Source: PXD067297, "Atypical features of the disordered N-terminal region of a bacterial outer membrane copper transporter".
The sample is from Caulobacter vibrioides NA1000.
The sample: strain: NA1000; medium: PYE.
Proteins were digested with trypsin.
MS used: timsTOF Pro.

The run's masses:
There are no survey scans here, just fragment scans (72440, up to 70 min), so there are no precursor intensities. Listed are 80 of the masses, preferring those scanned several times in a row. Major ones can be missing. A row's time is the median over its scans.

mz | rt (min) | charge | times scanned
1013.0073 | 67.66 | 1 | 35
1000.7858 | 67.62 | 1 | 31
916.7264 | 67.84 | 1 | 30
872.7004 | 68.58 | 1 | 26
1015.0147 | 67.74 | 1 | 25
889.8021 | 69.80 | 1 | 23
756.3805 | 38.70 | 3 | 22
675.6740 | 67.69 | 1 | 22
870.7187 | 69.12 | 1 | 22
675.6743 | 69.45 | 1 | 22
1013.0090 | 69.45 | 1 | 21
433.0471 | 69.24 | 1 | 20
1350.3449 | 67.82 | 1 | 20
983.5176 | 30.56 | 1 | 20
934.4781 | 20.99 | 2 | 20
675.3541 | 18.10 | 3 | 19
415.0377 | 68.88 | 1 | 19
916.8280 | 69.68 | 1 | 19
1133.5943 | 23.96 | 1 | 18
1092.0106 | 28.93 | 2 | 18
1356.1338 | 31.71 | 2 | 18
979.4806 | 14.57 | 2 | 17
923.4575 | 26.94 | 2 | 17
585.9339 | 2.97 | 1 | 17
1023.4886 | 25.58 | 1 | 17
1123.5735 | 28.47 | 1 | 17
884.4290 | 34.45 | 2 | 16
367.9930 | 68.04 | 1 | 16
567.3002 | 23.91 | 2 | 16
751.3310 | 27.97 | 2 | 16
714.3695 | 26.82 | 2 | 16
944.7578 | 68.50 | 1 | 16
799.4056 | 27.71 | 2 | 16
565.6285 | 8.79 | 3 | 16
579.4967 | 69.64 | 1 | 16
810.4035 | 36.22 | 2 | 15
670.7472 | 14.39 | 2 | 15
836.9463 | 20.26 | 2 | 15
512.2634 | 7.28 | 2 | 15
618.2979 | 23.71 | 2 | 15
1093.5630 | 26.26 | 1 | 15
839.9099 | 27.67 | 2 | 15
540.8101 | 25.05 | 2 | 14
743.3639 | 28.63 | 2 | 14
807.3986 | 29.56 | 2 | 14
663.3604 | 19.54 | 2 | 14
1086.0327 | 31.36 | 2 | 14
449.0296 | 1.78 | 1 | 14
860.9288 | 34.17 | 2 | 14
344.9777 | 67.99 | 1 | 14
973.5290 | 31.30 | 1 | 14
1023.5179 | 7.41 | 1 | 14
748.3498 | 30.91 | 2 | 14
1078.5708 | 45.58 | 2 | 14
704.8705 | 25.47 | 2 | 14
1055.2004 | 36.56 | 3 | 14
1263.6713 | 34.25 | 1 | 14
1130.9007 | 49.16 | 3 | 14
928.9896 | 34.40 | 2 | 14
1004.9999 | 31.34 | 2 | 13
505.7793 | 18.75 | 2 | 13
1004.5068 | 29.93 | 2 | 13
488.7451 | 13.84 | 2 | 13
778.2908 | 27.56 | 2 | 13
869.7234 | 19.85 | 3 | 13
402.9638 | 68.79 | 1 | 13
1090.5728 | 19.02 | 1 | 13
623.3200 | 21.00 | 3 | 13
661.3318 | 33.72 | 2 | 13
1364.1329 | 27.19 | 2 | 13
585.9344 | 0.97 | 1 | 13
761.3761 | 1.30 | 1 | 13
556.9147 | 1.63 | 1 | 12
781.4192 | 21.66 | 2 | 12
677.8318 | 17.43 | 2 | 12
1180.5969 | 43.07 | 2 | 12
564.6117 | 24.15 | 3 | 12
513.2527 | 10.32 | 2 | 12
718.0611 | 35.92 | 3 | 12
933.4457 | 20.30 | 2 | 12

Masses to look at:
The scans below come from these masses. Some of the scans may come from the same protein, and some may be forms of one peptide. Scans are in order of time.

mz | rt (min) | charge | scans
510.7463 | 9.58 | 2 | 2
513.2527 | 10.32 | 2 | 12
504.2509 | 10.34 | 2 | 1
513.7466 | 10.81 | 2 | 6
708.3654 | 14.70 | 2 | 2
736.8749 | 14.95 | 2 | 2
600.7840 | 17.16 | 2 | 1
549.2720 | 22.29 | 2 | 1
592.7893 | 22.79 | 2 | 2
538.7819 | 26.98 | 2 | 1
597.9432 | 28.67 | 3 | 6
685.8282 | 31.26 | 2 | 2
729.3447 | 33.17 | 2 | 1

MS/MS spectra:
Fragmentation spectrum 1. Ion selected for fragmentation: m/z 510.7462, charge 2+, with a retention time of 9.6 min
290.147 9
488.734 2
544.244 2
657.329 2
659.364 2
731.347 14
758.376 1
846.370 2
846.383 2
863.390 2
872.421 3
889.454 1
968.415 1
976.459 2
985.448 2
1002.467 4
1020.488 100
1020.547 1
Assigned peaks: y_2 +DR at 290.147, y_7 at 889.454, b_6 at 731.347, b_7 +D at 846.383, y_4-NH3 at 544.244, y_5-NH3 at 657.329, y_6-NH3 at 758.376, y_7-NH3 at 872.421, precursor at 1020.488
Best match: MNTLRDDR (0.85)
Protein: TonB-dependent receptor (CCNA_01859, A0A0H3C8C8)

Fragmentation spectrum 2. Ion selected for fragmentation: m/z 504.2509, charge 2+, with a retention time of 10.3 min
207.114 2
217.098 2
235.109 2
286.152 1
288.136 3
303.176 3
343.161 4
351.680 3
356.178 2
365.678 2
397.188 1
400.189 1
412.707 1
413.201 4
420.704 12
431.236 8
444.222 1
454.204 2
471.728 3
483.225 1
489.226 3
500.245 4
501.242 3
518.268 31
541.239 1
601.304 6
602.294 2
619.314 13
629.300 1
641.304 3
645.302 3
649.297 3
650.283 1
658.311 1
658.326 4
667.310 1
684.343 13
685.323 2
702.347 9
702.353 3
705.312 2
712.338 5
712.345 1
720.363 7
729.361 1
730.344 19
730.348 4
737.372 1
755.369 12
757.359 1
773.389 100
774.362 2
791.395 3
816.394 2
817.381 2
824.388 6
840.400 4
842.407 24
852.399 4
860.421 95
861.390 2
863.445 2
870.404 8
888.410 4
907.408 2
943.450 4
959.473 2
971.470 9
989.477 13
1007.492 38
Assigned peaks: y_2 +QR at 303.176, y_3 +Q at 431.236, y_4 +S at 518.268, y_5 +T at 619.314, y_6 +T(-18.01) at 702.353, y_6++ at 351.680, y_7 +A at 773.389, y_8 +S at 860.421, b_2 +FS at 235.109, y_2-NH3 at 286.152, y_4-NH3 at 501.242, y_5-H2O at 601.304, y_5-NH3 at 602.294, y_6-H2O at 684.343, y_6-NH3 at 685.323, y_8-H2O at 842.407, b_2-H2O at 217.098, b_3-H2O at 288.136, a_2 at 207.114, precursor at 1007.492, internal-SAT(-18.01)T at 343.161
Best match: FSAT(-18.01)TSQQR (0.85)
Protein: TonB-dependent receptor (CCNA_01859, A0A0H3C8C8)

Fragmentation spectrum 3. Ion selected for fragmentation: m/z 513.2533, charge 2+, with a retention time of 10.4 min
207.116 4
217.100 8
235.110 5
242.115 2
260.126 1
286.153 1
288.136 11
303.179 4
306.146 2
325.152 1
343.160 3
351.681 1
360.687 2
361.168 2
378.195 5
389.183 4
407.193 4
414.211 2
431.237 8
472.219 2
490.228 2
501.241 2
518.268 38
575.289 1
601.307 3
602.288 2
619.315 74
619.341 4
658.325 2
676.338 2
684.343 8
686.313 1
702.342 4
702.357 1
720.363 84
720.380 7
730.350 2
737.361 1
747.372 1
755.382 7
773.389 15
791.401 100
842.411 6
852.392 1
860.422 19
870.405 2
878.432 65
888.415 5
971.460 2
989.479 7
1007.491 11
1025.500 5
Relative to scan 2, this peptide measures about 18.00 Da heavier. Recurring here: scan 2's b_2, y_2, y_3, y_4 and y_5. Moved by the same mass, divided by the ion's charge: that scan's y_6 to 720.363, y_6++ to 360.687, y_7 to 791.401, y_8 to 878.432.
Assigned peaks: y_2 +QR at 303.179, y_3 +Q at 431.237, y_4 +S at 518.268, y_5 +T at 619.315, y_6 +T at 720.363, y_6++ at 360.687, y_7 +A at 791.401, y_8 +S at 878.432, b_2 +FS at 235.110, b_3 +A at 306.146, b_4 +T at 407.193, y_2-NH3 at 286.153, y_3-NH3 at 414.211, y_4-NH3 at 501.241, y_5-H2O at 601.307, y_5-NH3 at 602.288, y_6-H2O at 702.357, y_6-H2O++ at 351.681, y_7-H2O at 773.389, y_8-H2O at 860.422, b_2-H2O at 217.100, b_3-H2O at 288.136, b_4-H2O at 389.183, b_5-H2O at 490.228, a_2 at 207.116, precursor at 1025.500, internal-SAT-H2O at 242.115, internal-SAT at 260.126
Best match: FSATTSQQR (0.99)
Protein: TonB-dependent receptor (CCNA_01859, A0A0H3C8C8)

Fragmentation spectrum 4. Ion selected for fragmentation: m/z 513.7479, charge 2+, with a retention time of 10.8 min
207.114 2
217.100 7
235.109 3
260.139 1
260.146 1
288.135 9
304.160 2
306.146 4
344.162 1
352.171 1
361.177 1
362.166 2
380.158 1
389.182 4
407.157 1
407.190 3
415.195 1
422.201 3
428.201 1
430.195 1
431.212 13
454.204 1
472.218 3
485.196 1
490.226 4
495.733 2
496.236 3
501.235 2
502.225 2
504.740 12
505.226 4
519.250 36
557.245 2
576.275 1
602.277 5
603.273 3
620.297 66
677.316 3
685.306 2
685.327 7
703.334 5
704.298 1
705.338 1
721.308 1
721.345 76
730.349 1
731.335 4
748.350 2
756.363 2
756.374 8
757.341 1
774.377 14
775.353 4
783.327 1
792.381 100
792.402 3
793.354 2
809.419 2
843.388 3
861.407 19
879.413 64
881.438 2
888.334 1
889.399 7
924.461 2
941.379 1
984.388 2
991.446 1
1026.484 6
Compared with scan 3, this peptide measures about 0.99 Da heavier. The peaks in common include that scan's b_2, b_3 and b_4. Moved by the same mass, divided by the ion's charge: that scan's y_2 to 304.160, y_4 to 519.250, y_5 to 620.297, y_6 to 721.345, y_6++ to 361.177.
Assigned peaks: y_2 +Q(+0.98)R at 304.160, y_4 +SQ at 519.250, y_5 +T at 620.297, y_6 +T at 721.345, y_6++ at 361.177, y_7 +A at 792.381, y_8 +S at 879.413, b_2 +FS at 235.109, b_3 +A at 306.146, b_4 +T at 407.190, y_3-NH3 at 415.195, y_4-H2O at 501.235, y_4-NH3 at 502.225, y_5-NH3 at 603.273, y_6-H2O at 703.334, y_6-H2O++ at 352.171, y_7-H2O at 774.377, y_7-NH3 at 775.353, y_8-H2O at 861.407, b_3-H2O at 288.135, b_4-H2O at 389.182, b_5-H2O at 490.226, a_2 at 207.114, precursor-H2O++ at 504.740, precursor-NH3++ at 505.226, precursor at 1026.484
Best match: FSATTSQQ(+0.98)R (0.98)
Protein: TonB-dependent receptor (CCNA_01859, A0A0H3C8C8)

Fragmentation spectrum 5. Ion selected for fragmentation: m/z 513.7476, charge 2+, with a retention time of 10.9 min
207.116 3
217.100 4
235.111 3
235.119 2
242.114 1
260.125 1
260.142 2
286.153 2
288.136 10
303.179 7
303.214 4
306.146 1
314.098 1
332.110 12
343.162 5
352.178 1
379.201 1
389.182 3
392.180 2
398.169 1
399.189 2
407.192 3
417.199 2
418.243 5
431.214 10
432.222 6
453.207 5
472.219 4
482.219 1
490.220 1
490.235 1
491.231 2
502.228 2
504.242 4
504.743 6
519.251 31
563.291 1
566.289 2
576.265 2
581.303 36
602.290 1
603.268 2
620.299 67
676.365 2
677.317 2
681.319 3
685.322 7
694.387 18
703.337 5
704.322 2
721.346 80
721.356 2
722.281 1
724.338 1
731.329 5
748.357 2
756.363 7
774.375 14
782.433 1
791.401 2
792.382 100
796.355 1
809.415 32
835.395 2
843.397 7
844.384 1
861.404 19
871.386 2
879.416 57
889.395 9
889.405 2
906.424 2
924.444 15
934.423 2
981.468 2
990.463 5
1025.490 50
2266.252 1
The same precursor as scan 4 and at about the same time. A modification may sit on another residue here, which would move the fragments between the two sites. Recurring here: scan 4's b_3, b_4, y_4, y_5, y_6, y_7 and y_8.
Assigned peaks: y_2 +QR at 303.179, y_3 +Q(+0.98) at 432.222, y_4 +S at 519.251, y_5 +T at 620.299, y_6 +T at 721.346, y_7 +A at 792.382, y_8 +S at 879.416, b_3 +FSA at 306.146, b_4 +T at 407.192, y_2-NH3 at 286.153, y_4-NH3 at 502.228, y_5-H2O at 602.290, y_5-NH3 at 603.268, y_6-H2O at 703.337, y_6-NH3 at 704.322, y_7-H2O at 774.375, y_8-H2O at 861.404, b_2-H2O at 217.100, b_3-H2O at 288.136, b_4-H2O at 389.182, precursor-H2O++ at 504.743, internal-SAT-H2O at 242.114, internal-SAT at 260.125
Best match: FSATTSQ(+0.98)QR (0.98)
Protein: TonB-dependent receptor (CCNA_01859, A0A0H3C8C8)

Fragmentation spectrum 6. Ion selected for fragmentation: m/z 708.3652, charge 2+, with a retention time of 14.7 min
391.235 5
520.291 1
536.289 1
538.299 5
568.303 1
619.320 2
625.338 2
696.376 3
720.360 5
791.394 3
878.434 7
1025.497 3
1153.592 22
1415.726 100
Relative to scan 3, this peptide measures about 390.22 Da heavier. Recurring here: that scan's y_5, y_6, y_7 and y_8. Moved by the same mass: scan 3's b_2 to 625.338 (b_5 here), b_3 to 696.376 (b_6 here).
Assigned peaks: y_5 at 619.320, y_6 +T at 720.360, y_7 +A at 791.394, y_8 +S at 878.434, y_9 +F at 1025.497, y_10 +K at 1153.592, b_3 +YVK at 391.235, b_4 +F at 538.299, b_5 +S at 625.338, b_6 +A at 696.376, y_10-H2O++ at 568.303, b_4-H2O at 520.291, precursor at 1415.726
Best match: YVKFSATTSQQR (0.99)
Protein: TonB-dependent receptor (CCNA_01859, A0A0H3C8C8)

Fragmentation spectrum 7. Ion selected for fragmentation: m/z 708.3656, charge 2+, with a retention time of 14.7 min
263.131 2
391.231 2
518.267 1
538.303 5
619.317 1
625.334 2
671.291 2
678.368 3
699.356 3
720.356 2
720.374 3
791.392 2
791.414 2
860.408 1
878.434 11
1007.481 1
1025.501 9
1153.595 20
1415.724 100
Same precursor as scan 6 and at about the same time. The peaks in common include that scan's b_4, b_5, y_5, y_6, y_7, y_8, y_9 and y_10.
Assigned peaks: y_4 at 518.267, y_5 +T at 619.317, y_6 +T at 720.356, y_7 +A at 791.392, y_8 +S at 878.434, y_9 +F at 1025.501, y_10 +K at 1153.595, b_3 +YVK at 391.231, b_4 +F at 538.303, b_5 +S at 625.334, y_9-H2O at 1007.481, b_6-H2O at 678.368, precursor-H2O++ at 699.356, precursor at 1415.724
Best match: YVKFSATTSQQR (0.99)
Protein: TonB-dependent receptor (CCNA_01859, A0A0H3C8C8)

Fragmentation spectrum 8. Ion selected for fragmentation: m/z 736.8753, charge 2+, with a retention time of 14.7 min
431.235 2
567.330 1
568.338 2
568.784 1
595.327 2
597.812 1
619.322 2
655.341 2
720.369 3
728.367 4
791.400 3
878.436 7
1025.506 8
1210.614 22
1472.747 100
Relative to scan 7, this peptide measures about 57.02 Da heavier. Recurring here: scan 7's y_5, y_6, y_7, y_8 and y_9. Shifted by that mass: that scan's b_4 to 595.327, y_10 to 1210.614.
Assigned peaks: y_3 +QQR at 431.235, y_5 +TS at 619.322, y_6 +T at 720.369, y_7 +A at 791.400, y_8 +S at 878.436, y_9 +F at 1025.506, y_10 +K(+57.02) at 1210.614, y_11++ +V at 655.341, b_4 at 595.327, a_4 at 567.330, precursor-NH3++ at 728.367, precursor at 1472.747
Best match: YVK(+57.02)FSATTSQQR (0.75)
Protein: TonB-dependent receptor (CCNA_01859, A0A0H3C8C8), if the peptide is right

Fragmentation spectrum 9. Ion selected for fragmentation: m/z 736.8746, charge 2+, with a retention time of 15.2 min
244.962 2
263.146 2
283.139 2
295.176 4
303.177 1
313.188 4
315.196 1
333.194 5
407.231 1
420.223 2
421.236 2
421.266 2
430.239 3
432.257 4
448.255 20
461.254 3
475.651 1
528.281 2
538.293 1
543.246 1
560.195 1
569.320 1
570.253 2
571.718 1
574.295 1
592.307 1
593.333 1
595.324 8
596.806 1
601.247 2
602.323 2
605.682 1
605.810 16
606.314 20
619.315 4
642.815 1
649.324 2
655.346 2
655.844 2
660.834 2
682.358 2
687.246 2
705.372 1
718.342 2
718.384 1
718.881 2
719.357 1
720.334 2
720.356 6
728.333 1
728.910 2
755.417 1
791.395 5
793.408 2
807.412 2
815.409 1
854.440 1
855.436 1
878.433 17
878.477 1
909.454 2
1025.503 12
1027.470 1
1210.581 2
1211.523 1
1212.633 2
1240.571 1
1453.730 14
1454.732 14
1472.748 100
Compared with scan 7, the neutral mass is about 57.02 Da heavier. Shared peaks include scan 7's y_5, y_6, y_7, y_8 and y_9. Moved by the same mass: scan 7's b_3 to 448.255, b_4 to 595.324, b_5 to 682.358.
Assigned peaks: y_2 +QR at 303.177, y_5 +TSQ at 619.315, y_6 +T at 720.356, y_7 +A at 791.395, y_8 +S at 878.433, y_9 +F at 1025.503, y_10++ +K(+57.02) at 605.810, y_11++ +V at 655.346, b_3 +YVK(+57.02) at 448.255, b_4 +F at 595.324, b_5 +S at 682.358, b_7 +AT at 854.440, y_10-H2O++ at 596.806, b_3-H2O at 430.239, precursor at 1472.748, internal-K(+57.02)FS at 420.223, internal-VK(+57.02)F at 432.257, y_10++ M+1 at 606.314, y_11++ M+1 at 655.844
Best match: YVK(+57.02)FSATTSQQR (0.90)
Protein: TonB-dependent receptor (CCNA_01859, A0A0H3C8C8)

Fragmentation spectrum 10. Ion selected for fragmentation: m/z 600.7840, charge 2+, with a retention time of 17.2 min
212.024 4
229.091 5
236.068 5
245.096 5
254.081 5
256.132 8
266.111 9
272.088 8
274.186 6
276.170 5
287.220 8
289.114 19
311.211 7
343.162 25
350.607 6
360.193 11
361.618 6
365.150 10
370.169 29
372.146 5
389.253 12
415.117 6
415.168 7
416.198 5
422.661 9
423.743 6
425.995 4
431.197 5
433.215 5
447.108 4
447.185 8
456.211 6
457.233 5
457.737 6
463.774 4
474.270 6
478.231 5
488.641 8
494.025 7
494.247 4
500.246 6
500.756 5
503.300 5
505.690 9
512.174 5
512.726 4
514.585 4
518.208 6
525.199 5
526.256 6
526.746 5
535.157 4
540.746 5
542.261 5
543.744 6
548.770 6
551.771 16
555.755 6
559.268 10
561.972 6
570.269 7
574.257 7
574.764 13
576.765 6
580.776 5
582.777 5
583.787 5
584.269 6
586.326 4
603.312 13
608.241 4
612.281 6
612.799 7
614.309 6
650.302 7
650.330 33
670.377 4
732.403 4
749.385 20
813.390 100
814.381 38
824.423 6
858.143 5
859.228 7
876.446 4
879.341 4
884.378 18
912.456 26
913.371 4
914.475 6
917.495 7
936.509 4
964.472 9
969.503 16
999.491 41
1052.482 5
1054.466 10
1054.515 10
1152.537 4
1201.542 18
Assigned peaks: y_3 +TLR at 389.253, y_4 +N at 503.300, y_5 +M(+15.99) at 650.330, y_6 +Y at 813.390, y_7 +V at 912.456, y_8 +S at 999.491, y_8++ at 500.246, b_3 +SNS at 289.114, b_8 at 913.371, y_5-CH4SO at 586.326, b_3-NH3 at 272.088, b_4-H2O at 370.169
Best match: SNSVYM(+15.99)NTLR (0.99)
Protein: TonB-dependent receptor (CCNA_01859, A0A0H3C8C8)

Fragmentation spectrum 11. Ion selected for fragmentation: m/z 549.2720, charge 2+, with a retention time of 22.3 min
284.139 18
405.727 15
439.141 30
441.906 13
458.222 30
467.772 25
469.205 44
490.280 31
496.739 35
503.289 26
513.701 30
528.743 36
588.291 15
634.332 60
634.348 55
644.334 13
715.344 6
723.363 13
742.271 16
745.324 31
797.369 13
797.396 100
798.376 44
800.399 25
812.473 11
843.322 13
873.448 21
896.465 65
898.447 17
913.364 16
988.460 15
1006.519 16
Assigned peaks: y_4 at 503.289, y_5 +M at 634.332, y_6 +Y at 797.396, y_7 +V at 896.465
Best match: NSVYMNTLR (0.99)
Protein: TonB-dependent receptor (CCNA_01859, A0A0H3C8C8)

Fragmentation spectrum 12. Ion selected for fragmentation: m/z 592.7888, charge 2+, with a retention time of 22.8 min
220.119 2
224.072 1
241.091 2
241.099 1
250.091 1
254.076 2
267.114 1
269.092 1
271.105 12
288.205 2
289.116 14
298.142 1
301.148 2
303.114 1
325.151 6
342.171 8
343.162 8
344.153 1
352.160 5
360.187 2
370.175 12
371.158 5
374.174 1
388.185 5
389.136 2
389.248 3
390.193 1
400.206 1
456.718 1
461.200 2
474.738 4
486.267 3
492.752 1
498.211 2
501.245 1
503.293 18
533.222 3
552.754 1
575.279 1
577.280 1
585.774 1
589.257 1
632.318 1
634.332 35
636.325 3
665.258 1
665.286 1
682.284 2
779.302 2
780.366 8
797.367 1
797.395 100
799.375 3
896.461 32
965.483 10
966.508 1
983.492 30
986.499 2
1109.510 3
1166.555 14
Compared with scan 10, the neutral mass is about 15.99 Da lighter. Recurring here: that scan's b_3, y_3 and y_4. Moved by the same mass: scan 10's y_5 to 634.332, y_6 to 797.395, y_7 to 896.461, y_8 to 983.492.
Assigned peaks: y_2 +LR at 288.205, y_3 +T at 389.248, y_4 +N at 503.293, y_5 +M at 634.332, y_6 +Y at 797.395, y_7 +V at 896.461, y_8 +S at 983.492, b_3 +SNS at 289.116, b_4 +V at 388.185, b_6 +YM at 682.284, y_4-NH3 at 486.267, y_6-NH3 at 780.366, y_6-H2O++ at 390.193, y_8-H2O at 965.483, b_3-H2O at 271.105, b_4-H2O at 370.175, b_4-NH3 at 371.158, b_6-NH3 at 665.258, b_7-NH3 at 779.302, a_4 at 360.187, internal-NSV at 301.148
Best match: SNSVYMNTLR (0.99)
Protein: TonB-dependent receptor (CCNA_01859, A0A0H3C8C8)

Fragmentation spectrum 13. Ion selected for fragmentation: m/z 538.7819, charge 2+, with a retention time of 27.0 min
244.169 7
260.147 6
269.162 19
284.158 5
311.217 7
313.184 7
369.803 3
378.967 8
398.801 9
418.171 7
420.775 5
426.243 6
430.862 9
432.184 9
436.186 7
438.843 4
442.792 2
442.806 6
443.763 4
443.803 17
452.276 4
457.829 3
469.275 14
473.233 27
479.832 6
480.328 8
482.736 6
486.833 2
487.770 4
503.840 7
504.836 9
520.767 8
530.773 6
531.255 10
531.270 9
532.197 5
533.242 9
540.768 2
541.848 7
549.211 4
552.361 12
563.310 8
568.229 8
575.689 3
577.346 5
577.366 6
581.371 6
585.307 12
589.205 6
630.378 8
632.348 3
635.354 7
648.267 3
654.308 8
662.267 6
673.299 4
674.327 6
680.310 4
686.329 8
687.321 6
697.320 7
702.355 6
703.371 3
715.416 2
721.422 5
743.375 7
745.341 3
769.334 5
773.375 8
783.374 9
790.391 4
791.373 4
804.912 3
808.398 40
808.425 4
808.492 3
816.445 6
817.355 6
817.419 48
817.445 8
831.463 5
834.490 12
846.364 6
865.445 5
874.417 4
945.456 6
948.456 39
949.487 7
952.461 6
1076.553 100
Assigned peaks: y_2 +HL at 269.162, y_4 +SL at 469.275, y_7 +GQY at 817.419, y_8 +M at 948.456, b_2 +KM at 260.147, b_7 at 808.398, b_8 +H at 945.456, b_8++ at 473.233, y_6-NH3 at 743.375, b_7-H2O at 790.391, b_7-NH3 at 791.373, precursor at 1076.553
Best match: KMGQYSLHL (0.99)
Protein: TonB-dependent receptor (CCNA_01859, A0A0H3C8C8)

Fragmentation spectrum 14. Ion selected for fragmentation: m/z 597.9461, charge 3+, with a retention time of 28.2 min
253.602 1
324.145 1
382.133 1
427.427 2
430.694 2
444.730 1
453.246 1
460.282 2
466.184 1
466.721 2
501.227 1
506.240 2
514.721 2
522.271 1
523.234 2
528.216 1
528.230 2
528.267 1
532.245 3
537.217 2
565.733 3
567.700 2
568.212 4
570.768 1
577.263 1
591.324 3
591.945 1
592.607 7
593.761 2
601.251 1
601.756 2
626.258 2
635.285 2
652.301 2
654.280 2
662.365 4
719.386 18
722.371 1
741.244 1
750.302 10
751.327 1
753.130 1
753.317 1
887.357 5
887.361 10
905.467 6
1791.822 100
Assigned peaks: y_4 at 460.282, y_5 +M at 591.324, y_6 +A at 662.365, y_7 +G at 719.386, y_8 +W at 905.467, b_4 at 506.240, b_5 +E at 635.285, b_6 +D at 750.302, b_7 +H at 887.361, b_8++ +W at 537.217, b_9++ +G at 565.733, b_10++ +A at 601.251, y_8-NH3++ at 444.730, y_10-NH3++ at 570.768, b_8-H2O++ at 528.216, precursor-H2O+++ at 591.945, precursor at 1791.822, internal-EDH at 382.133, internal-EDHW at 568.212, b_10++ M+1 at 601.756
Best match: RYADEDHWGAMTALR (0.99)
Protein: TonB-dependent receptor (CCNA_01859, A0A0H3C8C8)

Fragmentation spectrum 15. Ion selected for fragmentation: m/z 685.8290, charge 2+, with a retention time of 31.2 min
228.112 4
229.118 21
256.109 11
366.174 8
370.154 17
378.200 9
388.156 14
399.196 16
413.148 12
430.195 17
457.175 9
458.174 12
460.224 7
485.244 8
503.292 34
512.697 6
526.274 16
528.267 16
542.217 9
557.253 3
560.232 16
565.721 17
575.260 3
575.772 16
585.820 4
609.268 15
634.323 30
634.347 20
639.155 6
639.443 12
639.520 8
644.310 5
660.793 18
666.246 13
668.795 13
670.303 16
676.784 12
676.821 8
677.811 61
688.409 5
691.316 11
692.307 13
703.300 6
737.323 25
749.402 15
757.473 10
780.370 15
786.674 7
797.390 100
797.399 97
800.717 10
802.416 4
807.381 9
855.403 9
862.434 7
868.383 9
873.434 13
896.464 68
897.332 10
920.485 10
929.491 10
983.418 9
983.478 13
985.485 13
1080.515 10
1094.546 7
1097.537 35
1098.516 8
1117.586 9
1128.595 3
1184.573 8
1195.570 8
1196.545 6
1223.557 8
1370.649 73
Relative to scan 12, this peptide measures about 186.08 Da heavier. Shared peaks include that scan's y_4, y_5, y_6 and y_7. Shifted by that mass: that scan's b_6 to 868.383 (b_7 here).
Assigned peaks: y_4 at 503.292, y_5 +M at 634.323, y_6 +Y at 797.399, y_6++ at 399.196, y_7 +V at 896.464, y_9 +NS at 1097.537, y_10 +S at 1184.573, b_3 +WSN at 388.156, b_6 +SVY at 737.323, b_7 +M at 868.383, b_10 +NTL at 1196.545, y_6-NH3 at 780.370, y_9-NH3 at 1080.515, b_2-H2O at 256.109, b_3-H2O at 370.154, b_4-H2O at 457.175, b_4-NH3 at 458.174, precursor-H2O++ at 676.821, precursor at 1370.649, internal-MNTL at 460.224
Best match: WSNSVYMNTLR (0.99)
Protein: TonB-dependent receptor (CCNA_01859, A0A0H3C8C8)

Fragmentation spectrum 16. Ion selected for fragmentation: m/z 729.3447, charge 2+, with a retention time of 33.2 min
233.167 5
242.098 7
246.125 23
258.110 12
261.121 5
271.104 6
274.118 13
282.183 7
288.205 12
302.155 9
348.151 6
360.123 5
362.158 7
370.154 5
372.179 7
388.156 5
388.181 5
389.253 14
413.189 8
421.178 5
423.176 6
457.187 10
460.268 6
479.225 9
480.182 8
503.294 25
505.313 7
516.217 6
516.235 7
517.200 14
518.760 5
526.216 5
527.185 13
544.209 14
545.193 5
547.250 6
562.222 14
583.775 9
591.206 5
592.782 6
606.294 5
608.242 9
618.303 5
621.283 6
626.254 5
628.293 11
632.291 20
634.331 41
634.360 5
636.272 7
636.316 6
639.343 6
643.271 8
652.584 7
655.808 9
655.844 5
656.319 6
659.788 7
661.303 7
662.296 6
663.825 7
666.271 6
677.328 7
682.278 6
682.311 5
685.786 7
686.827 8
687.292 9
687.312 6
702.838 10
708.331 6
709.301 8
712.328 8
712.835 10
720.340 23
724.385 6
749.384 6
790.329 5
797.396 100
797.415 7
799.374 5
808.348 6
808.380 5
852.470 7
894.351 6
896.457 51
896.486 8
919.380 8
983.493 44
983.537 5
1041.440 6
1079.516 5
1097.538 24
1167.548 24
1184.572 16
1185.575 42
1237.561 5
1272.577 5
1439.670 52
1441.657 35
Relative to scan 15, the neutral mass is about 87.03 Da heavier. The peaks in common include scan 15's y_4, y_5, y_6, y_7, y_9 and y_10.
Assigned peaks: y_2 +LR at 288.205, y_3 +T at 389.253, y_4 +N at 503.294, y_5 +M at 634.331, y_6 +Y at 797.396, y_7 +V at 896.457, y_8 +S at 983.493, y_9 +N at 1097.538, y_10 +S at 1184.572, y_10++ at 592.782, b_2 +SW at 274.118, b_5 +SNS at 562.222, b_6 +V at 661.303, y_9-H2O at 1079.516, y_10-NH3 at 1167.548, y_10-H2O++ at 583.775, y_11-NH3++ at 677.328, b_4-H2O at 457.187, b_5-H2O at 544.209, b_5-NH3 at 545.193, a_2 at 246.125, precursor-H2O++ at 720.340, internal-SNSV at 388.181
Best match: SWSNSVYMNTLR (0.99)
Protein: TonB-dependent receptor (CCNA_01859, A0A0H3C8C8)

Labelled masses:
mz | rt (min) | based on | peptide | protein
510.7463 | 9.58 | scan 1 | MNTLRDDR | TonB-dependent receptor (A0A0H3C8C8)
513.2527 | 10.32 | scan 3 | FSATTSQQR | TonB-dependent receptor (A0A0H3C8C8)
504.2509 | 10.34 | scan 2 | FSAT(-18.01)TSQQR | TonB-dependent receptor (A0A0H3C8C8)
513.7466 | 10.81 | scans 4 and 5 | FSATTSQ(+0.98)QR | TonB-dependent receptor (A0A0H3C8C8)
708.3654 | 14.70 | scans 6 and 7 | YVKFSATTSQQR | TonB-dependent receptor (A0A0H3C8C8)
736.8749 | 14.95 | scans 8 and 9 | YVK(+57.02)FSATTSQQR | TonB-dependent receptor (A0A0H3C8C8)
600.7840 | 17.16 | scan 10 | SNSVYM(+15.99)NTLR | TonB-dependent receptor (A0A0H3C8C8)
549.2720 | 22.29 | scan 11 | NSVYMNTLR | TonB-dependent receptor (A0A0H3C8C8)
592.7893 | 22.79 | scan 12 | SNSVYMNTLR | TonB-dependent receptor (A0A0H3C8C8)
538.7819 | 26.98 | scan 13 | KMGQYSLHL | TonB-dependent receptor (A0A0H3C8C8)
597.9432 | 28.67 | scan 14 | RYADEDHWGAMTALR | TonB-dependent receptor (A0A0H3C8C8)
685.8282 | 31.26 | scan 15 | WSNSVYMNTLR | TonB-dependent receptor (A0A0H3C8C8)
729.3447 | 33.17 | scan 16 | SWSNSVYMNTLR | TonB-dependent receptor (A0A0H3C8C8)

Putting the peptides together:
- Scans 1, 2, 3, 4, 5, 6, 7, 9, 10, 11, 12, 13, 14, 15 and 16: 9 peptides of TonB-dependent receptor (CCNA_01859, A0A0H3C8C8). These scans cover residues 280-288 and 297-338 of its 677 residues. Scan 8 may belong here too.